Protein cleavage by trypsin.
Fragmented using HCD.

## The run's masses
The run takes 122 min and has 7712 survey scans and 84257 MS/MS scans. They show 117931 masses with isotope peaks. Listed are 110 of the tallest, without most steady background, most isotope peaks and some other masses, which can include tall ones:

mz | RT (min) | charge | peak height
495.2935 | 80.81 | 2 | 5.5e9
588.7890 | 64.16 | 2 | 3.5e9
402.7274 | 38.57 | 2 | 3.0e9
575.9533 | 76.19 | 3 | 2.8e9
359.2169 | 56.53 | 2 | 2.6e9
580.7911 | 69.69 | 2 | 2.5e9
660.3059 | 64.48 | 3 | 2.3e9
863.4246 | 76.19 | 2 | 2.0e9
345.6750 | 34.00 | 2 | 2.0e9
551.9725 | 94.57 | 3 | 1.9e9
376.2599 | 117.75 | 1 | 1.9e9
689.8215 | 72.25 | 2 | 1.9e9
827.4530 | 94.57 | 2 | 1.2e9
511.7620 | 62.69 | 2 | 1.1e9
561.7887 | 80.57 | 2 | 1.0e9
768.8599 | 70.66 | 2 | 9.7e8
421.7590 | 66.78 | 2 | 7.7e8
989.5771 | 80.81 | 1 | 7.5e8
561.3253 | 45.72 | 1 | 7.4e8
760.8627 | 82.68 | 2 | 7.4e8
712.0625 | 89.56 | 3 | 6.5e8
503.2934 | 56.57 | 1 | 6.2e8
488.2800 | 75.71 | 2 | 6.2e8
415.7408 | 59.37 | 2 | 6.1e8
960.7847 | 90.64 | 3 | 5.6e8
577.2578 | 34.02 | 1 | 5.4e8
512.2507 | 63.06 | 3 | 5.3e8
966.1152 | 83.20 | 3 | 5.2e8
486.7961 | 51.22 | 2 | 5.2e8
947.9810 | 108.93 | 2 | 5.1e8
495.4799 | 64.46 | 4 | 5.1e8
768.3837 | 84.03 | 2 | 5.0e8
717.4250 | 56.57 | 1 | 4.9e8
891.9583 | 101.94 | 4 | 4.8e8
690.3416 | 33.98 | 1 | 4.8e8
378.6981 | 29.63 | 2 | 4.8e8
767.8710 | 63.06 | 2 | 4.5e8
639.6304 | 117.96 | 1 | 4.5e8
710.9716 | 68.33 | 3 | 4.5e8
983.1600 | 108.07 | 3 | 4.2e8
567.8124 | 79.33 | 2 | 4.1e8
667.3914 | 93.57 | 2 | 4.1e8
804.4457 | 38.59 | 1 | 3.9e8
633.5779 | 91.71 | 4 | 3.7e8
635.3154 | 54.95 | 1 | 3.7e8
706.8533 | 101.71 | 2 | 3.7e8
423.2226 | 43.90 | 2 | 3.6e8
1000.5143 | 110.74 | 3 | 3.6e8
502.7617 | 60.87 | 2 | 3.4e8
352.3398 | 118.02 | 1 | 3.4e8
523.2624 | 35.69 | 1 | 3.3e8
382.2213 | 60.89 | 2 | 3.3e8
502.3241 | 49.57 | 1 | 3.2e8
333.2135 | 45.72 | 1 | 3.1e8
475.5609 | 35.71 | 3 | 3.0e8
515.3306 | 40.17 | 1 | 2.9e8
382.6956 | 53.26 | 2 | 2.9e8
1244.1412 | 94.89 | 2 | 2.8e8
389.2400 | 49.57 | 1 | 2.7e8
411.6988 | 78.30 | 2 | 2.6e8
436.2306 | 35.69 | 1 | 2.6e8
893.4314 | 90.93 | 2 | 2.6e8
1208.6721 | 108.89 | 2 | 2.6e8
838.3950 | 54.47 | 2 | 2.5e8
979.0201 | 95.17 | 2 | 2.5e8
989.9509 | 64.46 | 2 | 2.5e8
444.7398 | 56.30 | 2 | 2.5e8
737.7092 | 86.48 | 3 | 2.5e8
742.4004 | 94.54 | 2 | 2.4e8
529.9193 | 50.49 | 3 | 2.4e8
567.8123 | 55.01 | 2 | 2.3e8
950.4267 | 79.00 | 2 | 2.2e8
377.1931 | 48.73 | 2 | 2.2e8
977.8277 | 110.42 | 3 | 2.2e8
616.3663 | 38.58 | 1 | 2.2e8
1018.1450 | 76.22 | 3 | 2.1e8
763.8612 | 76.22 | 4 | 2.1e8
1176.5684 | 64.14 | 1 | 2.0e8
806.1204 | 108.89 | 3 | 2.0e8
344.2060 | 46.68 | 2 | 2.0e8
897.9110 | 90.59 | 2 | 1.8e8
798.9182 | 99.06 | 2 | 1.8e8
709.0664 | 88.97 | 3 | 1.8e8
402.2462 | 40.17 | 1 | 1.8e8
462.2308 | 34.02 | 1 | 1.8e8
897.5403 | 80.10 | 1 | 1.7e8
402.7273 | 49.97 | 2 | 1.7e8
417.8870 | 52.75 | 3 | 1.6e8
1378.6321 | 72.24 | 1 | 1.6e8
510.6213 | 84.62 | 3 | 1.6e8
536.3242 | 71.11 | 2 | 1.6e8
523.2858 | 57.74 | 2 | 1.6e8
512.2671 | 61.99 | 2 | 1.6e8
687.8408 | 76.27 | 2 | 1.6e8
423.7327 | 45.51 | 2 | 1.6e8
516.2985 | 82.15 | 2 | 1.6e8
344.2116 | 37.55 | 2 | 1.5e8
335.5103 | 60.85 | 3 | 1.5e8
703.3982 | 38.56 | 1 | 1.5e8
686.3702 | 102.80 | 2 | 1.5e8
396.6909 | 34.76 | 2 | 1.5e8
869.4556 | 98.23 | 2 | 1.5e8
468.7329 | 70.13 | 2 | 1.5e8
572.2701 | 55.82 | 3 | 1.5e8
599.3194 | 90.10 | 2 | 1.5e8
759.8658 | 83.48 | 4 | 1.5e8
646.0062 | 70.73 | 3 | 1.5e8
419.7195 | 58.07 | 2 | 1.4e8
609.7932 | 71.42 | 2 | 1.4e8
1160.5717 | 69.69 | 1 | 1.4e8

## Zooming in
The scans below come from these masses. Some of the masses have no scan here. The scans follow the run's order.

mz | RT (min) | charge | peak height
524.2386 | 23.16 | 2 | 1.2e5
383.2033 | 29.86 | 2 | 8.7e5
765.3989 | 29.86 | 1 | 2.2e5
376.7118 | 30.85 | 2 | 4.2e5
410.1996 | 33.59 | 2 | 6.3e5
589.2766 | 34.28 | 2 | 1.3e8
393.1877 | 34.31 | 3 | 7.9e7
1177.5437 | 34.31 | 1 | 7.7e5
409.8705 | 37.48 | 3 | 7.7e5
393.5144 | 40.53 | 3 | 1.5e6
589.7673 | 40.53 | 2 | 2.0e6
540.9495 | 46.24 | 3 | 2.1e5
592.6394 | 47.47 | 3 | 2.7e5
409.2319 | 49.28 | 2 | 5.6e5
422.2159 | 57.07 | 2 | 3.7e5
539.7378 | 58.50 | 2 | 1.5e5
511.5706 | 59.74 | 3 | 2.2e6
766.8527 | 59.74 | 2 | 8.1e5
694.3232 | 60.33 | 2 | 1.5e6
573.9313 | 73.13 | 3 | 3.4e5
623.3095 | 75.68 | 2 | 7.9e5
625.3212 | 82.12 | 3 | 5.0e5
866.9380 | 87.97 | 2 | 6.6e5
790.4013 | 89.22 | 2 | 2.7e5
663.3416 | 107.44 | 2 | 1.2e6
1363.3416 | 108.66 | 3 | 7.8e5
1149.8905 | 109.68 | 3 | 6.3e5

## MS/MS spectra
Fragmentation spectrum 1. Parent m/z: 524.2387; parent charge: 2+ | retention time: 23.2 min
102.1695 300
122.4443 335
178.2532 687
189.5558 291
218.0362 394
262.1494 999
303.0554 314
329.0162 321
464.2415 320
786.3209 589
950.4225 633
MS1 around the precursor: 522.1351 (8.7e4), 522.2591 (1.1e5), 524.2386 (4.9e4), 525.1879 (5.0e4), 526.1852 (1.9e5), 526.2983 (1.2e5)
Peak annotations: y(2)+ (262.1494), b(7)+ (786.3209), y(8)+ (950.4225)
Top candidate: PSDEKNDSR (50%)

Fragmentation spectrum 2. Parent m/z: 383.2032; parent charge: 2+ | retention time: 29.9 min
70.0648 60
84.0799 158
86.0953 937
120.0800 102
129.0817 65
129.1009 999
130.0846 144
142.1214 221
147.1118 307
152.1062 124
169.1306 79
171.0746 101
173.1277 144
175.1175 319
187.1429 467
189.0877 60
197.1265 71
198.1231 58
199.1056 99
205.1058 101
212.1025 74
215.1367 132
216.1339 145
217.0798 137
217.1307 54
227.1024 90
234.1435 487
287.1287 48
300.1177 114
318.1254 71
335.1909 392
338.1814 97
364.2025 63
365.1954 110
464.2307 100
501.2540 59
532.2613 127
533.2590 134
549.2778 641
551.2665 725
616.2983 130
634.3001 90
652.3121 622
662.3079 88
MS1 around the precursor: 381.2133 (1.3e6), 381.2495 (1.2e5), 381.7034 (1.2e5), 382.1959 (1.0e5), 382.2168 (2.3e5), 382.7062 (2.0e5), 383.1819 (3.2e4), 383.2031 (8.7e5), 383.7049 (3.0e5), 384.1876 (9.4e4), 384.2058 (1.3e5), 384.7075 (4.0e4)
Peak annotations: Imm-K-NH3 (84.0799), Imm-L/I (86.0953), y(1)-H2O+ (129.1009), y(1)-NH3+ (130.0846), y(1)+ (147.1118), internal TS-H2O (171.0746), a(2)+ (187.1429), internal TS (189.0877), b(2)-H2O+ (197.1265), b(2)+ (215.1367), y(2)-H2O+ (216.1339), internal SE (217.0798), y(2)+ (234.1435), internal TSE-H2O (300.1177), internal TSE (318.1254), y(3)+ (335.1909), y(4)+ (464.2307), b(5)+ (532.2613), y(5)-H2O+ (533.2590), y(5)+ (551.2665), y(6)-H2O+ (634.3001), y(6)+ (652.3121)
Top candidate: LTSETSK (99%)

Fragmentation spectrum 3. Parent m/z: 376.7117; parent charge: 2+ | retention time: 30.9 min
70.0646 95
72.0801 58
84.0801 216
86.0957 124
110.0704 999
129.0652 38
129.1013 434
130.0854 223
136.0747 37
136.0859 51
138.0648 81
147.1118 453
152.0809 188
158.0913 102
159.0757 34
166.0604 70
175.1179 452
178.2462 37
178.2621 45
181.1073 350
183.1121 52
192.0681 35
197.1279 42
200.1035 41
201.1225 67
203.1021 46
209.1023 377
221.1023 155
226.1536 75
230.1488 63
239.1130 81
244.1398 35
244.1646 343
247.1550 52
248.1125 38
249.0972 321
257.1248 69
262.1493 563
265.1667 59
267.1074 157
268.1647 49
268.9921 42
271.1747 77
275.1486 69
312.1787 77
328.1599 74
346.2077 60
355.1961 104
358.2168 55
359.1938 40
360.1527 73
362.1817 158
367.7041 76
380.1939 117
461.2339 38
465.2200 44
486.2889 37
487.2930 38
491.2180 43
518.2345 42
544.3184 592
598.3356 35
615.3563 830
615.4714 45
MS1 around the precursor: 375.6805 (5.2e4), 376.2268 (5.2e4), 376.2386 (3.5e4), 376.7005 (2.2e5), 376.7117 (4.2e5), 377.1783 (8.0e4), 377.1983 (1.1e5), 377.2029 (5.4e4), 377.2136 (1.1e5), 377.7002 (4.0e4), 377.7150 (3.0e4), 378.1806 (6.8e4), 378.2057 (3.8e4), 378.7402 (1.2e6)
Peak annotations: Imm-L/I (86.0957), Imm-H (110.0704), internal AG (129.0652), y(1)-NH3+ (158.0913), y(1)+ (175.1179), a(2)+ (181.1073), internal AQ (200.1035), b(2)+ (209.1023), b(3)-H2O+ (248.1125), internal GAQ (257.1248), y(2)-NH3+ (271.1747), internal AGAQ (328.1599), precursor-H2O++ (367.7041), b(5)+ (465.2200), y(4)+ (487.2930), y(5)+ (544.3184), y(6)-NH3+ (598.3356), y(6)+ (615.3563)
Top candidate: HAGAQLR (99%)

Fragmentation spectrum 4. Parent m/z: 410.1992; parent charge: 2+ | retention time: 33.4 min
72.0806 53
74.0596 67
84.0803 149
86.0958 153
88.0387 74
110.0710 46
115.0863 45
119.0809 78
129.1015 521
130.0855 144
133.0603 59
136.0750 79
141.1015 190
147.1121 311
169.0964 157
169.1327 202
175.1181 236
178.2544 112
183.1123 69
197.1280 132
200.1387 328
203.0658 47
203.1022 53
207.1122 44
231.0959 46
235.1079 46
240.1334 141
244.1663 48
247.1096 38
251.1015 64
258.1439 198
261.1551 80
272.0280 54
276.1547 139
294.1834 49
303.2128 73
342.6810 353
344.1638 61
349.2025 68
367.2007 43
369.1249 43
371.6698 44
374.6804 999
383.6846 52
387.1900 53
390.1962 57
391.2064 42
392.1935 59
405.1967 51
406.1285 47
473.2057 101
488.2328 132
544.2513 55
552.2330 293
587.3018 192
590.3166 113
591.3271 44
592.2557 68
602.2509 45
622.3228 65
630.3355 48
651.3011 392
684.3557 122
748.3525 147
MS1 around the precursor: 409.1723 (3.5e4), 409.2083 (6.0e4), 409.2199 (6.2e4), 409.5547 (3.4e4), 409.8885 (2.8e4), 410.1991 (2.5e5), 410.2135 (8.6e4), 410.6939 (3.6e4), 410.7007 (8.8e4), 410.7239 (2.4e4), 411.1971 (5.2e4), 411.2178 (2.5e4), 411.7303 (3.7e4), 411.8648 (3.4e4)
Peak annotations: Imm-V (72.0806), Imm-K-NH3 (84.0803), y(1)-H2O+ (129.1015), y(1)-NH3+ (130.0855), a(2)+ (141.1015), y(1)+ (147.1121), b(2)+ (169.0964), y(2)-H2O+ (258.1439), y(2)+ (276.1547), y(6)-CH4SO++ (342.6810), internal PVM(+15.99) (344.1638), y(6)++ (374.6804), y(3)-H2O+ (387.1900), y(3)+ (405.1967), internal M(+15.99)EE (406.1285), internal PVM(+15.99)E (473.2057), y(4)-CH4SO+ (488.2328), y(4)+ (552.2330), y(5)-CH4SO+ (587.3018), internal PVM(+15.99)EE (602.2509), y(5)+ (651.3011), y(6)-CH4SO+ (684.3557), y(6)+ (748.3525)
Top candidate: APVM(+15.99)EEK (99%)

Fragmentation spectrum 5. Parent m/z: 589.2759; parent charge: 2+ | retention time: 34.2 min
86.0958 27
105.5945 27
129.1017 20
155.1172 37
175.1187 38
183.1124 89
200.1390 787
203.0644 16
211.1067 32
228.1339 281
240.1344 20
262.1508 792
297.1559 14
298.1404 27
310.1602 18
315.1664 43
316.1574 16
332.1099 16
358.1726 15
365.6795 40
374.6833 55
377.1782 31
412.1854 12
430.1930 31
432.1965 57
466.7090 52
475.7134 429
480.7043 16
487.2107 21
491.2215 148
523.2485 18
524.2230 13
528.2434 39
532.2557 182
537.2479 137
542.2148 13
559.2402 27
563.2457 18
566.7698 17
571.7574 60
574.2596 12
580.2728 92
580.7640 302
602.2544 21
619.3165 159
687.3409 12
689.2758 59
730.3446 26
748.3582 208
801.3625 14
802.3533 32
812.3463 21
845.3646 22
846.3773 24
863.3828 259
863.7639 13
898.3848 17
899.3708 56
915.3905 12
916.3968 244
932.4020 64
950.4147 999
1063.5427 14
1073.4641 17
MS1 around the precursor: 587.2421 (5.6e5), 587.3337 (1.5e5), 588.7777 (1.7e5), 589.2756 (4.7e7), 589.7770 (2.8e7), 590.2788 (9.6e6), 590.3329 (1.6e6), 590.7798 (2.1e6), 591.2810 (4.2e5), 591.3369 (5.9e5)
Peak annotations: Imm-L/I (86.0958), y(1)+ (175.1187), a(2)+ (200.1390), internal SD (203.0644), b(2)-NH3+ (211.1067), b(2)+ (228.1339), y(2)+ (262.1508), b(3)-H2O+ (297.1559), b(3)-NH3+ (298.1404), y(5)++ (310.1602), b(3)+ (315.1664), internal SDE (332.1099), internal KND (358.1726), y(6)-H2O++ (365.6795), y(6)++ (374.6833), y(3)+ (377.1782), b(4)-H2O+ (412.1854), b(4)+ (430.1930), y(7)++ (432.1965), y(8)-H2O++ (466.7090), y(8)++ (475.7134), y(4)+ (491.2215), y(9)-H2O++ (523.2485), y(9)++ (532.2557), b(5)-NH3+ (542.2148), b(5)+ (559.2402), precursor-H2O++ (580.2728), precursor-NH3++ (580.7640), y(5)+ (619.3165), y(6)-H2O+ (730.3446), y(6)+ (748.3582), y(7)-H2O+ (845.3646), y(7)+ (863.3828), b(8)-H2O+ (898.3848), b(8)-NH3+ (899.3708), b(8)+ (916.3968), y(8)-H2O+ (932.4020), y(8)+ (950.4147)
Top candidate: NLSDEKNDSR (99%)

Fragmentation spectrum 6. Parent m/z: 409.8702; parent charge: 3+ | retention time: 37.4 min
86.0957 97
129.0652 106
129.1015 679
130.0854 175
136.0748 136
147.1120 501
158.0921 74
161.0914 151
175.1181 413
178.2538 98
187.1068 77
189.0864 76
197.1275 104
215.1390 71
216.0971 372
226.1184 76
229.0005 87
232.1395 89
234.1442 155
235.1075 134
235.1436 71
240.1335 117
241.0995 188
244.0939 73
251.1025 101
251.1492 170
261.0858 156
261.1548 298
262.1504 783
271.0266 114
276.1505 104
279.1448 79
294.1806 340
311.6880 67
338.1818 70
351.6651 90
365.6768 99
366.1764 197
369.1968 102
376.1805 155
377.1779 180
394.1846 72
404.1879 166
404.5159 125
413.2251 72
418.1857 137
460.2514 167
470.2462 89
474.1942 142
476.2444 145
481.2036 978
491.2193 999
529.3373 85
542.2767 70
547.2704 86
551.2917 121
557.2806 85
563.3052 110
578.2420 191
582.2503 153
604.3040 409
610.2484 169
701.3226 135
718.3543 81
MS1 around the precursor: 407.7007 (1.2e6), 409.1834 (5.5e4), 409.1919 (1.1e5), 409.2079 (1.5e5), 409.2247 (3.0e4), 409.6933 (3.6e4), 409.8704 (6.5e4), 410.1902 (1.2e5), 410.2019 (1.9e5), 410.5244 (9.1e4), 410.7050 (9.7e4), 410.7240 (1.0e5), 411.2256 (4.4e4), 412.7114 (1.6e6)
Peak annotations: Imm-L/I (86.0957), y(1)-H2O+ (129.1015), y(1)-NH3+ (130.0854), y(1)+ (147.1120), y(2)+ (261.1548), b(5)++ (276.1505), b(7)++ (369.1968), y(3)+ (376.1805), precursor-NH3+++ (404.1879), b(5)+ (551.2917), y(5)+ (578.2420)
Top candidate: KHGIDVSDN(+0.98)NK (85%) or KHGIDVSDNN(+0.98)K (15%)
Positional isomers that this scan does not fully resolve.

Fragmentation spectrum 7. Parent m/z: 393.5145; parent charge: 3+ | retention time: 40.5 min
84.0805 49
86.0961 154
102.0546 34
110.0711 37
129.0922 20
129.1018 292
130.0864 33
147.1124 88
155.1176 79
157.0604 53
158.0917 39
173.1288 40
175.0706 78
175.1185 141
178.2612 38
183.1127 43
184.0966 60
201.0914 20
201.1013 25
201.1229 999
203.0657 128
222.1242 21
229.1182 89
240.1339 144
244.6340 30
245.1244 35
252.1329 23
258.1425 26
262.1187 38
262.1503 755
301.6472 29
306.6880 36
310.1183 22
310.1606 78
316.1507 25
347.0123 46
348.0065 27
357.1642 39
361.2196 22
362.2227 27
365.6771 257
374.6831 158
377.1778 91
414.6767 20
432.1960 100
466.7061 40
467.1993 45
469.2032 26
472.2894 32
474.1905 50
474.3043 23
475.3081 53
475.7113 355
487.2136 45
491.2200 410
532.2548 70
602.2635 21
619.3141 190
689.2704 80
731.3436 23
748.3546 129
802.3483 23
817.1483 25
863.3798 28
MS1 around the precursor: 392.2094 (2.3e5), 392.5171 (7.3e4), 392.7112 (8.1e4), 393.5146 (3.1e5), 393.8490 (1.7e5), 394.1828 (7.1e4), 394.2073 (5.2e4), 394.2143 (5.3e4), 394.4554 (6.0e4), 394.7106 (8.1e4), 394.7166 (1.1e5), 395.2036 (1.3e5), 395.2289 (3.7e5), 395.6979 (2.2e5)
Relative to scan 5, the neutral mass is about 0.98 Da heavier. The peaks in common include scan 5's y(5)+, y(5)++, y(6)+, y(6)++, y(7)+, y(7)++, y(8)++ and y(9)++. Shifted by that mass: scan 5's b(2)+ to 229.1182, b(3)+ to 316.1507.
Peak annotations: Imm-K-NH3 (84.0805), Imm-L/I (86.0961), Imm-E (102.0546), y(1)-NH3+ (158.0917), internal SD-CO (175.0706), y(1)+ (175.1185), a(2)+ (201.1229), internal SD (203.0657), b(2)+ (229.1182), internal EK-H2O (240.1339), y(2)-NH3+ (245.1244), internal EK (258.1425), y(2)+ (262.1503), y(5)-NH3++ (301.6472), y(5)++ (310.1606), b(3)+ (316.1507), y(6)-H2O++ (365.6771), y(6)++ (374.6831), y(3)+ (377.1778), y(7)++ (432.1960), y(8)-H2O++ (466.7061), y(8)-NH3++ (467.1993), y(4)-NH3+ (474.1905), y(8)++ (475.7113), internal DEKN (487.2136), y(4)+ (491.2200), y(9)++ (532.2548), y(5)+ (619.3141), y(6)+ (748.3546), b(7)+ (802.3483), y(7)+ (863.3798)
Top candidate: N(+0.98)LSDEKNDSR (99%)

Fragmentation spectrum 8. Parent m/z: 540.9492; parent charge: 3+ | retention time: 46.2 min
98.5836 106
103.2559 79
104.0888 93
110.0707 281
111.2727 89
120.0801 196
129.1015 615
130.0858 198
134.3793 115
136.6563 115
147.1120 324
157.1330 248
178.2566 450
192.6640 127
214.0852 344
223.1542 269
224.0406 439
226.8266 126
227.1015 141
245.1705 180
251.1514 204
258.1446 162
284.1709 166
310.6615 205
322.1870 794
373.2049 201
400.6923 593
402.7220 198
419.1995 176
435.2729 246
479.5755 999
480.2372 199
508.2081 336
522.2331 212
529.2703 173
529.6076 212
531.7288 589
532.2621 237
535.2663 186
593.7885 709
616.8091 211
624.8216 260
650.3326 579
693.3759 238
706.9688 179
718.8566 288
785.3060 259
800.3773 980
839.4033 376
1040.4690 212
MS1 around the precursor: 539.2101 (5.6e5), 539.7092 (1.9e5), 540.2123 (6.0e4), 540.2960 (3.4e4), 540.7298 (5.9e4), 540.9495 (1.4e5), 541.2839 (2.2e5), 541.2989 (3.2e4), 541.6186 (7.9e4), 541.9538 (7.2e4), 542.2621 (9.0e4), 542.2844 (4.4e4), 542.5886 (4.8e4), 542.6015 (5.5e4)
Peak annotations: Imm-H (110.0707), y(1)-H2O+ (129.1015), y(1)-NH3+ (130.0858), y(1)+ (147.1120), a(2)+ (157.1330), internal LH-CO (223.1542), internal PE (227.1015), internal LH (251.1514), y(2)-H2O+ (258.1446), b(3)+ (322.1870), y(3)+ (373.2049), y(7)++ (400.6923), b(8)-NH3++ (402.7220), b(4)+ (435.2729), y(13)+++ (479.5755), precursor-NH3+++ (535.2663), y(11)++ (593.7885), b(12)++ (624.8216), y(12)++ (650.3326), b(7)+ (693.3759), y(13)++ (718.8566), y(7)+ (800.3773)
Top candidate: ALHISGNKPESNPEK (99%)

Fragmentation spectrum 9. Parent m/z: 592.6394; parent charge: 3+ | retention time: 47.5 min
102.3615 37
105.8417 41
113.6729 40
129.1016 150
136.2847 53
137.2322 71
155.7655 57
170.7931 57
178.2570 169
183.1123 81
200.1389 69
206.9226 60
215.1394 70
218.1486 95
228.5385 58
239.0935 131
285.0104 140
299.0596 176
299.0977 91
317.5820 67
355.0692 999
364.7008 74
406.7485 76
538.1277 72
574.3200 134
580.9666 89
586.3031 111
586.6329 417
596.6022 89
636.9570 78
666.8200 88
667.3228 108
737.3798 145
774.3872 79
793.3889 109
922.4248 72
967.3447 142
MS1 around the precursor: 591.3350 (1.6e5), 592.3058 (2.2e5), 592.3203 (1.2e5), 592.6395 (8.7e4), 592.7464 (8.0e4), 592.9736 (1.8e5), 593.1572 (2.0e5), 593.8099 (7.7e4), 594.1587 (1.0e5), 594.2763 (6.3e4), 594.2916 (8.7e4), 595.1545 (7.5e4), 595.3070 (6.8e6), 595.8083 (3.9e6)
Peak annotations: y(1)-H2O+ (129.1016), a(2)+ (200.1389), precursor-H2O+++ (586.3031), precursor-NH3+++ (586.6329), y(12)++ (666.8200), y(12)++ 13C (667.3228), b(7)-NH3+ (737.3798), y(14)++ (774.3872), y(7)+ (793.3889), y(8)+ (922.4248)
Top candidate: QVSKPVDVENDAAM(+15.99)KK with an M+1 precursor (90%)

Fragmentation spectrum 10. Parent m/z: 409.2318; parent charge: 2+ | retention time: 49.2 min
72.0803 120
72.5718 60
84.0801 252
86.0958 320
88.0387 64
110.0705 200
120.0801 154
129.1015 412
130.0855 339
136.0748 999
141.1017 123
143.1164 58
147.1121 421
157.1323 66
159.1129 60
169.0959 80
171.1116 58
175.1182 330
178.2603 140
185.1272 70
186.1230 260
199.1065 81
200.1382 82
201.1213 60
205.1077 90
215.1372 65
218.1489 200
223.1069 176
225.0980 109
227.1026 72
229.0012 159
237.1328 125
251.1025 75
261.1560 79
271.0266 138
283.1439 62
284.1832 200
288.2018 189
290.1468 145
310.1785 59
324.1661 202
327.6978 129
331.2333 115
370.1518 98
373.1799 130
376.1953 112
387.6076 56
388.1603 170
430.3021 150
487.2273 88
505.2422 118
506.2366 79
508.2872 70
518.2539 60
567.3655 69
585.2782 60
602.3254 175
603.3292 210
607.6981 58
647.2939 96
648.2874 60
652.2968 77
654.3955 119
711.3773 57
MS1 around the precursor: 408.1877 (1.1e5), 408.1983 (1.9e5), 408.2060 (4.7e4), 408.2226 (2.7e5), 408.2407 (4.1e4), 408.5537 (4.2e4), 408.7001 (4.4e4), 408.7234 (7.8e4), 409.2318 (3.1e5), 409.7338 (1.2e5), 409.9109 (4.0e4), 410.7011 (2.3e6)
Peak annotations: Imm-V (72.0803), Imm-K-NH3 (84.0801), Imm-L/I (86.0958), Imm-H (110.0705), y(1)-H2O+ (129.1015), y(1)-NH3+ (130.0855), Imm-Y (136.0748), y(1)+ (147.1121), internal IA-CO (157.1323), internal IA (185.1272), y(2)-H2O+ (200.1382), y(2)-NH3+ (201.1213), y(2)+ (218.1489), a(2)+ (223.1069), internal SH (225.0980), internal HV (237.1328), b(2)+ (251.1025), y(5)++ (284.1832), internal SHV (324.1661), y(6)++ (327.6978), y(3)+ (331.2333), b(3)-H2O+ (370.1518), b(3)+ (388.1603), y(4)+ (430.3021), b(4)+ (487.2273), y(5)+ (567.3655), y(6)+ (654.3955)
Top candidate: YSHVIAK (99%)

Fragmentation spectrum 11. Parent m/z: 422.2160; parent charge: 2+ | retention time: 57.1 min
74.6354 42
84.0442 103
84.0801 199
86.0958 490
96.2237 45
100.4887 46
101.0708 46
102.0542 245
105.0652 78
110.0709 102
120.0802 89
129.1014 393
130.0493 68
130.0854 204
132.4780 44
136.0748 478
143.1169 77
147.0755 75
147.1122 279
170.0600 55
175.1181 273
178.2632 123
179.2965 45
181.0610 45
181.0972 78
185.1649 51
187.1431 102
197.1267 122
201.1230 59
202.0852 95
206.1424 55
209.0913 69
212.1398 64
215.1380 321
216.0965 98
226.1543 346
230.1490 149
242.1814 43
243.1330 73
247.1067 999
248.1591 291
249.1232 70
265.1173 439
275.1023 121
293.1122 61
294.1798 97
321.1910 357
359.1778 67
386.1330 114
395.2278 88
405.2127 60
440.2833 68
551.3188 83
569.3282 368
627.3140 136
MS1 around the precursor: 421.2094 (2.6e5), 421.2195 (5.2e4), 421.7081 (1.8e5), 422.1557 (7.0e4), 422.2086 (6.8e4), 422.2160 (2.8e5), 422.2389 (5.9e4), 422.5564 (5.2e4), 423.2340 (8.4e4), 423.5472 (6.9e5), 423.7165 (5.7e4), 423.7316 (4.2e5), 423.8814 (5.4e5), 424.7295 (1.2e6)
Peak annotations: none made
Top candidate: unidentified

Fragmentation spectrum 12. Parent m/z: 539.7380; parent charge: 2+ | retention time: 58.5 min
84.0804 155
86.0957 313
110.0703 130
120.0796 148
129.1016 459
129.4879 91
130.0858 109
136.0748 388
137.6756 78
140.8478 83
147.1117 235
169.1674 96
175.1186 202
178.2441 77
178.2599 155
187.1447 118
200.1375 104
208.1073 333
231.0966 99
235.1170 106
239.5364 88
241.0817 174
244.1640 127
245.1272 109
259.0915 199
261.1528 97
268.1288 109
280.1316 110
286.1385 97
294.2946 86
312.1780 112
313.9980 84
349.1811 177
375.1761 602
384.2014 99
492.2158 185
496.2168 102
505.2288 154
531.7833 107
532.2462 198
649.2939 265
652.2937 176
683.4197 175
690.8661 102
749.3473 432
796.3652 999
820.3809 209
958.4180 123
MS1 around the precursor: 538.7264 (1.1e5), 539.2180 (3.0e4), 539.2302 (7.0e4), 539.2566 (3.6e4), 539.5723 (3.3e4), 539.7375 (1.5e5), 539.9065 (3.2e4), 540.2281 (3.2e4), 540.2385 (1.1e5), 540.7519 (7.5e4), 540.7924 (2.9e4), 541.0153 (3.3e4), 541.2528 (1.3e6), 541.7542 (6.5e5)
Peak annotations: Imm-K-NH3 (84.0804), Imm-F (120.0796), y(1)-H2O+ (129.1016), y(1)-NH3+ (130.0858), y(1)+ (147.1117), a(2)+ (231.0966), b(2)-H2O+ (241.0817), b(2)+ (259.0915), y(3)+ (261.1528), y(7)++ (375.1761), y(5)+ (505.2288), y(6)+ (652.2937), y(7)+ (749.3473), y(8)+ (820.3809)
Top candidate: EEAPFEN(+0.98)GGK (95%)

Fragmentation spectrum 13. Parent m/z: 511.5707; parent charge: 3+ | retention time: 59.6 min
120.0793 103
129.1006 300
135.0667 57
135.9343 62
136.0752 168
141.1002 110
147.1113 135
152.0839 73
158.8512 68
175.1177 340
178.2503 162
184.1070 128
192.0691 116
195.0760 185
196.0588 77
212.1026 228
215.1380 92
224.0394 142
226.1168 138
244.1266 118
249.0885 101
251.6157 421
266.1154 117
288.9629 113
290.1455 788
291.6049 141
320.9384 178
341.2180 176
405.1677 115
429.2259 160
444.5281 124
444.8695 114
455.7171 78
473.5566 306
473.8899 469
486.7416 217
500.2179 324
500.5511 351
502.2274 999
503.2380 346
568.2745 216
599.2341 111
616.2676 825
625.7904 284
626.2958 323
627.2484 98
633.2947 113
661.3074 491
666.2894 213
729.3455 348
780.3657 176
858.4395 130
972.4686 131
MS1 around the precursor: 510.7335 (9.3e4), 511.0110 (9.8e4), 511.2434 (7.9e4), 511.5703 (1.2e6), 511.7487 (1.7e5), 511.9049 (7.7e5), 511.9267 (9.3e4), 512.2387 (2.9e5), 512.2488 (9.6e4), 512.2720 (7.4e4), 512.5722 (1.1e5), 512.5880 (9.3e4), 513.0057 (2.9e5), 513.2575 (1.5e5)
Peak annotations: Imm-Y (136.0752), y(1)+ (175.1177), a(2)+ (184.1070), b(2)-NH3+ (195.0760), b(2)+ (212.1026), internal DK (244.1266), y(4)++ (251.6157), b(3)-NH3+ (266.1154), y(2)+ (290.1455), y(3)+ (405.1677), y(7)++ (429.2259), y(12)+++ (473.5566), y(12)+++ 13C (473.8899), y(8)++ (486.7416), y(4)+ (502.2274), y(9)++ (568.2745), y(5)-NH3+ (599.2341), y(5)+ (616.2676), y(10)++ (625.7904), y(10)++ 13C (626.2958), y(11)++ (661.3074), y(6)+ (729.3455), y(8)+ (972.4686)
Top candidate: NPADYDKINPDDR (99%)

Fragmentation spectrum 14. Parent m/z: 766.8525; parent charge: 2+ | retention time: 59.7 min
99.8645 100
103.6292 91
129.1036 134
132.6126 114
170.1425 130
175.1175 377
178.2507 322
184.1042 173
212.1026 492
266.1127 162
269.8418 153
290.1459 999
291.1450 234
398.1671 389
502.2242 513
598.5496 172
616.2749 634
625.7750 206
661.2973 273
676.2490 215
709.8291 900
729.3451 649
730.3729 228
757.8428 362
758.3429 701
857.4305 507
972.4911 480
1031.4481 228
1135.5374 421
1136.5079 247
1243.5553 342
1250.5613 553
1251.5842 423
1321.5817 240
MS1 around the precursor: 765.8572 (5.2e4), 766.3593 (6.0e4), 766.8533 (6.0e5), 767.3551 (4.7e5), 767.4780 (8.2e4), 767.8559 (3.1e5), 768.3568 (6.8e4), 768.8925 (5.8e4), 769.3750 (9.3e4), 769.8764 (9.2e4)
Same neutral mass as scan 13, at another charge and at about the same time. Shared peaks include that scan's b(2)+, y(1)+, y(2)+, y(4)+, y(5)+, y(6)+, y(10)++ and y(11)++.
Peak annotations: y(1)+ (175.1175), b(2)+ (212.1026), b(3)-NH3+ (266.1127), y(2)+ (290.1459), b(4)+ (398.1671), y(4)+ (502.2242), y(5)+ (616.2749), y(10)++ (625.7750), y(11)++ (661.2973), b(6)+ (676.2490), y(12)++ (709.8291), y(6)+ (729.3451), precursor-H2O++ (757.8428), precursor-NH3++ (758.3429), y(7)+ (857.4305), y(8)+ (972.4911), y(9)+ (1135.5374), b(11)+ (1243.5553), y(10)+ (1250.5613), y(11)+ (1321.5817)
Top candidate: NPADYDKINPDDR (99%)

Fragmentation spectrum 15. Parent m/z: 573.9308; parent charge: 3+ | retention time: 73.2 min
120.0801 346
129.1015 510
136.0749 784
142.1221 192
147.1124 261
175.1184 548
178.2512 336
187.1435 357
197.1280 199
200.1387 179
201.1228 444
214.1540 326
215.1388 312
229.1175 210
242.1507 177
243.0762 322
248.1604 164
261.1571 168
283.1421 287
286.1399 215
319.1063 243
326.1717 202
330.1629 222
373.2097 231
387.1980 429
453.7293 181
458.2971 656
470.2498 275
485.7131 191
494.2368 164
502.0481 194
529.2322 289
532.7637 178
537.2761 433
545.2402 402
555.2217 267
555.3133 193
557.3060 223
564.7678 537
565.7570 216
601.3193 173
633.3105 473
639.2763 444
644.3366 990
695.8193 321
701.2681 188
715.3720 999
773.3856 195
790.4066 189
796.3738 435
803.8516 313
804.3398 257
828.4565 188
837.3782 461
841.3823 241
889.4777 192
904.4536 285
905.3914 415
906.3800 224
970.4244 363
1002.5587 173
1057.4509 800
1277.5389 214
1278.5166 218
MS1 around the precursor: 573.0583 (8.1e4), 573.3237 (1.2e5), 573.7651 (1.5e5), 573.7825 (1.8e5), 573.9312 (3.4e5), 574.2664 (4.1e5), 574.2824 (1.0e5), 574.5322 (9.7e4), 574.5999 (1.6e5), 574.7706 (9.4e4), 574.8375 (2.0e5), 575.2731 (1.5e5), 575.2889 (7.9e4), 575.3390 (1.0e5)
Peak annotations: Imm-Y (136.0749), y(1)+ (175.1184), a(2)+ (187.1435), b(2)-H2O+ (197.1280), b(2)+ (215.1388), internal DLG (286.1399), b(3)+ (330.1629), y(4)+ (470.2498), y(7)++ (485.7131), y(8)++ (529.2322), y(5)+ (633.3105), y(10)++ (639.2763), y(11)++ (695.8193), y(6)+ (796.3738), y(13)++ (803.8516), y(7)+ (970.4244), y(8)+ (1057.4509), y(10)+ (1277.5389)
Top candidate: ITDLGYSC[+71.0371]YYSHAR (90%)

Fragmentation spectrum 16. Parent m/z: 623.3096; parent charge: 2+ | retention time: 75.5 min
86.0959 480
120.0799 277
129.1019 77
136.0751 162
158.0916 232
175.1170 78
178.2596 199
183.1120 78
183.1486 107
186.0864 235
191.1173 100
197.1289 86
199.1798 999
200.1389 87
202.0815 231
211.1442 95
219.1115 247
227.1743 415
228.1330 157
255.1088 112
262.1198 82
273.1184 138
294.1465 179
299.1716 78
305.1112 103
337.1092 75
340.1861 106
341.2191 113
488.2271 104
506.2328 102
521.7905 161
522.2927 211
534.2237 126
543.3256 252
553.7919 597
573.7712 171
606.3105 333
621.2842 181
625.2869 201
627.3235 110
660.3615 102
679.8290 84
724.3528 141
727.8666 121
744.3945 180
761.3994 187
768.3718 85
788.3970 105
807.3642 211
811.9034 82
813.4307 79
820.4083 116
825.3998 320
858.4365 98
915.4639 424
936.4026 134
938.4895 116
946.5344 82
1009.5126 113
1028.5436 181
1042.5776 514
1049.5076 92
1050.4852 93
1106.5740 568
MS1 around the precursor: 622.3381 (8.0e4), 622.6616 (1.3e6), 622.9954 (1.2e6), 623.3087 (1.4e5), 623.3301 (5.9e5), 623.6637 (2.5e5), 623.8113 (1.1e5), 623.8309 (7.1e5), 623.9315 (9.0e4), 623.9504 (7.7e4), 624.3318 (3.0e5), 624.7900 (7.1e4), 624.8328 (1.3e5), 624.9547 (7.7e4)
Peak annotations: Imm-L/I (86.0959), y(1)-H2O+ (129.1019), b(2)+ (197.1289), y(10)++ (573.7712), y(6)+ (621.2842), y(7)+ (807.3642), y(8)+ (936.4026), y(9)+ (1049.5076)
Top candidate: VPLEWADSNSK (90%)

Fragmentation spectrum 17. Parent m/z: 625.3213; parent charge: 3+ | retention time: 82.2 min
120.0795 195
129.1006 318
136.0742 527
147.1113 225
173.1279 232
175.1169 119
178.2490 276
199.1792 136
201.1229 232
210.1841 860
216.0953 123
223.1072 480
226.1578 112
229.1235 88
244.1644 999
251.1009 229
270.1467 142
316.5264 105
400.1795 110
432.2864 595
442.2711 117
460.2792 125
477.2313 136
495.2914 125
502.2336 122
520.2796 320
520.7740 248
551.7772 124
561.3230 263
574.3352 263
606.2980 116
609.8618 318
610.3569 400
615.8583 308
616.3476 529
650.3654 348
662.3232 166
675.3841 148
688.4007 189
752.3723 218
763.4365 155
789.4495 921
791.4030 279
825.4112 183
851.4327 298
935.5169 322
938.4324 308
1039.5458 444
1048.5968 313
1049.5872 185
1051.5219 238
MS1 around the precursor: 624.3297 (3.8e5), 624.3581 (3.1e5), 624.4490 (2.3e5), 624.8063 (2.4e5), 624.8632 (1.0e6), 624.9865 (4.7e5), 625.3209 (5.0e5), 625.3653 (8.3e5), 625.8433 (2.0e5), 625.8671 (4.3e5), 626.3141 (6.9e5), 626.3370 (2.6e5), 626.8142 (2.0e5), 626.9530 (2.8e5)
Peak annotations: Imm-Y (136.0742), y(1)+ (175.1169), a(2)+ (223.1072), b(2)+ (251.1009), y(10)++ (574.3352), y(11)-H2O++ (615.8583), y(11)-NH3++ (616.3476), y(5)+ (650.3654), y(12)++ (675.3841), y(8)+ (935.5169), b(9)+ (938.4324), y(9)+ (1048.5968)
Top candidate: YSGSETTVLGDIPHQIR with an M+1 precursor (80%)

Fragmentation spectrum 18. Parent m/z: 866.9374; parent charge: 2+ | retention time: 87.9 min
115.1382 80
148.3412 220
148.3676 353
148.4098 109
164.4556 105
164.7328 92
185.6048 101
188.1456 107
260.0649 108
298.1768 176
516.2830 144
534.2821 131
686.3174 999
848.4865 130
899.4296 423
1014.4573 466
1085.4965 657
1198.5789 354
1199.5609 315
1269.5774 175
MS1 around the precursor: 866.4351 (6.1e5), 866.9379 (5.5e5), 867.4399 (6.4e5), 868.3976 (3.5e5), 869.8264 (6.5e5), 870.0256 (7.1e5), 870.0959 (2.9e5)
Peak annotations: none made
Top candidate: none found

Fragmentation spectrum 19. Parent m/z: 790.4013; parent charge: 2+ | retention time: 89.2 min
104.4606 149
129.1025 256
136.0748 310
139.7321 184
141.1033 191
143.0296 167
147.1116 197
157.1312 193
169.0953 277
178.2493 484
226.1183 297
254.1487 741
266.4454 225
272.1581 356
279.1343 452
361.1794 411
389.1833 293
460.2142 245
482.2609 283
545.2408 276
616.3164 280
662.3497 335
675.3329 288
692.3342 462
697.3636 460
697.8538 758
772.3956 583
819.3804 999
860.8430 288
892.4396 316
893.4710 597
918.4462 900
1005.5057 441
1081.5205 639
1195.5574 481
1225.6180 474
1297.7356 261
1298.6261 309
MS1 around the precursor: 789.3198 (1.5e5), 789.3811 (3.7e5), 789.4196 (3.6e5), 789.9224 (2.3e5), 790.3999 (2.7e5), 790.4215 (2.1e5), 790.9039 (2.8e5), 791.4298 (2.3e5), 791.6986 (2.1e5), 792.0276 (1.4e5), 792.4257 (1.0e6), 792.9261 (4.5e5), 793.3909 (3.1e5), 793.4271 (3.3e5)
Peak annotations: y(1)-H2O+ (129.1025), Imm-Y (136.0748), y(1)+ (147.1116), b(3)-H2O+ (254.1487), b(3)+ (272.1581), b(5)-NH3+ (482.2609), b(6)+ (662.3497), y(6)+ (675.3329), y(8)+ (819.3804), y(9)+ (918.4462), y(10)+ (1081.5205), y(11)+ (1195.5574)
Top candidate: ASLLNYVGSDDLQGK (99%)

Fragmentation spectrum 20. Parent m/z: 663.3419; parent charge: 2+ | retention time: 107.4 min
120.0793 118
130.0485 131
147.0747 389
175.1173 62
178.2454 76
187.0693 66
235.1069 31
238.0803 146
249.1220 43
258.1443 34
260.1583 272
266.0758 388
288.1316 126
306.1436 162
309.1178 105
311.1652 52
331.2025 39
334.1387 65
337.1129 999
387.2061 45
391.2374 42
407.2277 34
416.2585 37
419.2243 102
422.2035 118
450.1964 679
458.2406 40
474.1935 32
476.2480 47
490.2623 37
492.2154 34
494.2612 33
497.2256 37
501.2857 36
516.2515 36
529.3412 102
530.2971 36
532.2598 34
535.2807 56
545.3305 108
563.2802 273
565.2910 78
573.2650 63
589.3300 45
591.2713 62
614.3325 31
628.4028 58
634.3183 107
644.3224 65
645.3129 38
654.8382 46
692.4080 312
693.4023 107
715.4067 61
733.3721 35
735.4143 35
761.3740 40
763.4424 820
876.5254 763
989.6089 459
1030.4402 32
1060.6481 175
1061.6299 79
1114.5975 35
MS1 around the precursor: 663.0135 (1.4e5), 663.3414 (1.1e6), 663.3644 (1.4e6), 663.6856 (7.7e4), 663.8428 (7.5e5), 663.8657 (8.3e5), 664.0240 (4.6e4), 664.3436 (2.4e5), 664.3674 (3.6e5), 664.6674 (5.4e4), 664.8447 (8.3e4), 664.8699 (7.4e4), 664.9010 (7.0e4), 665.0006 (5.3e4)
Peak annotations: Imm-F (120.0793), y(1)-NH3+ (130.0485), y(1)+ (147.0747), b(2)+ (187.0693), y(2)+ (260.1583), a(3)+ (306.1436), b(3)+ (334.1387), y(3)+ (407.2277), b(5)-H2O+ (474.1935), y(4)-H2O+ (476.2480), b(5)+ (492.2154), y(4)+ (494.2612), a(6)+ (563.2802), y(5)+ (565.2910), b(6)-H2O+ (573.2650), b(6)+ (591.2713), precursor-NH3++ (654.8382), y(7)+ (735.4143), b(8)+ (761.3740)
Top candidate: GEFTGVAVASFLQ (99%)

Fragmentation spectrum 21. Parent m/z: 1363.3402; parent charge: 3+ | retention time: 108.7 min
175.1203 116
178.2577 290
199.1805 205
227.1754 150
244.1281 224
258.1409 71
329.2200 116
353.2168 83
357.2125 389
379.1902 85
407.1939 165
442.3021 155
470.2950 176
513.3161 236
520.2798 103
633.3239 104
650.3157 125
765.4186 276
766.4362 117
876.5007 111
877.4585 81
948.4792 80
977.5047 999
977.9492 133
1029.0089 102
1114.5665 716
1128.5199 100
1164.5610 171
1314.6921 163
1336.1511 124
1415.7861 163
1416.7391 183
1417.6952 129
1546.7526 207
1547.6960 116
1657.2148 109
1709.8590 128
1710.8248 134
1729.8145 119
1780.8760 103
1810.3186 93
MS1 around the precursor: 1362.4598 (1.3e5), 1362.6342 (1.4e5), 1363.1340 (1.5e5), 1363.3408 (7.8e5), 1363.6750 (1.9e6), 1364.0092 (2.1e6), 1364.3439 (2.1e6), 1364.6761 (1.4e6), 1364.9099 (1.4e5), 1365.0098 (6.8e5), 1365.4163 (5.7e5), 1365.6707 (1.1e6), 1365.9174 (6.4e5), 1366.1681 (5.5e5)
Peak annotations: y(1)+ (175.1203), a(2)+ (199.1805), b(2)+ (227.1754), internal SGV (244.1281), b(4)-H2O+ (353.2168), internal ISGV (357.2125), internal SGVY (407.1939), a(5)+ (442.3021), b(5)+ (470.2950), y(5)-H2O+ (513.3161), y(7)+ (765.4186), y(9)+ (977.5047), y(17)++ (977.9492), y(10)+ (1114.5665), y(20)++ (1128.5199), y(12)+ (1314.6921), y(14)+ (1546.7526), y(15)+ (1709.8590), y(16)+ (1780.8760)
Top candidate: IISGVYSGVTTVELDNLAAETC[+71.0371]AYMTTVHPDYATLAAR (90%)

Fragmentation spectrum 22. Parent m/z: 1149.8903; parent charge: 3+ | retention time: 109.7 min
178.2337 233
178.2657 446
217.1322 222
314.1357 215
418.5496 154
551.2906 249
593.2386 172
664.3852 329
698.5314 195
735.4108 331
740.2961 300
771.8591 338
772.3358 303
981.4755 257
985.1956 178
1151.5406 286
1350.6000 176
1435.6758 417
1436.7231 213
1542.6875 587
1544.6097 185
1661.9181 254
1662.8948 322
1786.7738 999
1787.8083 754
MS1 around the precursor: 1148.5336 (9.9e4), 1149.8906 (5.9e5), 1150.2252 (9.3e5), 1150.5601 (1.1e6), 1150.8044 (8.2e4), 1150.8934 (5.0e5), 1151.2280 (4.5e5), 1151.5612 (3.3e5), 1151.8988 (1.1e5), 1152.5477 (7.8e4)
Peak annotations: internal PTD (314.1357), b(5)+ (551.2906), y(4)+ (593.2386), b(6)+ (664.3852), b(7)+ (735.4108), y(5)+ (740.2961), y(12)++ (771.8591), b(14)+ (1435.6758), y(12)+ (1542.6875)
Top candidate: HINSVLAGDQDIGDLLPFPTDTFQLFDEC[+71.0371]R (60%)

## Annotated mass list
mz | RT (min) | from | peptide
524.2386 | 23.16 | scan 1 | PSDEKNDSR (only a guess)
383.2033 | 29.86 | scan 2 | LTSETSK
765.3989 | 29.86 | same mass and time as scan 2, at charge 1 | LTSETSK
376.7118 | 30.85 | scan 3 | HAGAQLR
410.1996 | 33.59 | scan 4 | APVM(+15.99)EEK
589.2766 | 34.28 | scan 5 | NLSDEKNDSR
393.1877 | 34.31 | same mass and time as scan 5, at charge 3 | NLSDEKNDSR
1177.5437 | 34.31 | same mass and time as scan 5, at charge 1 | NLSDEKNDSR
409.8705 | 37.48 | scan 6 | KHGIDVSDN(+0.98)NK (site uncertain)
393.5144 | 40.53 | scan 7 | N(+0.98)LSDEKNDSR
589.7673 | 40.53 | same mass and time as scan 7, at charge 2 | N(+0.98)LSDEKNDSR
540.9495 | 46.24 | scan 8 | ALHISGNKPESNPEK
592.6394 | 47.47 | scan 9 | QVSKPVDVENDAAM(+15.99)KK with an M+1 precursor
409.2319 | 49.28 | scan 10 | YSHVIAK
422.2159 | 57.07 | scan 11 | no label
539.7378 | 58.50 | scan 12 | EEAPFEN(+0.98)GGK
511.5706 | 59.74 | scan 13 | NPADYDKINPDDR
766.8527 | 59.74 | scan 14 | NPADYDKINPDDR
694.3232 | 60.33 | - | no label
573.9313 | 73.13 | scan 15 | ITDLGYSC[+71.0371]YYSHAR
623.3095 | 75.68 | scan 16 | VPLEWADSNSK
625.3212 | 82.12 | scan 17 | YSGSETTVLGDIPHQIR with an M+1 precursor (uncertain)
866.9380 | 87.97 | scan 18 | no label
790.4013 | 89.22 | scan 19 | ASLLNYVGSDDLQGK
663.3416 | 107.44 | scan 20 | GEFTGVAVASFLQ
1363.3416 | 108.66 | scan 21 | IISGVYSGVTTVELDNLAAETC[+71.0371]AYMTTVHPDYATLAAR
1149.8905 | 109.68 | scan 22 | HINSVLAGDQDIGDLLPFPTDTFQLFDEC[+71.0371]R (uncertain)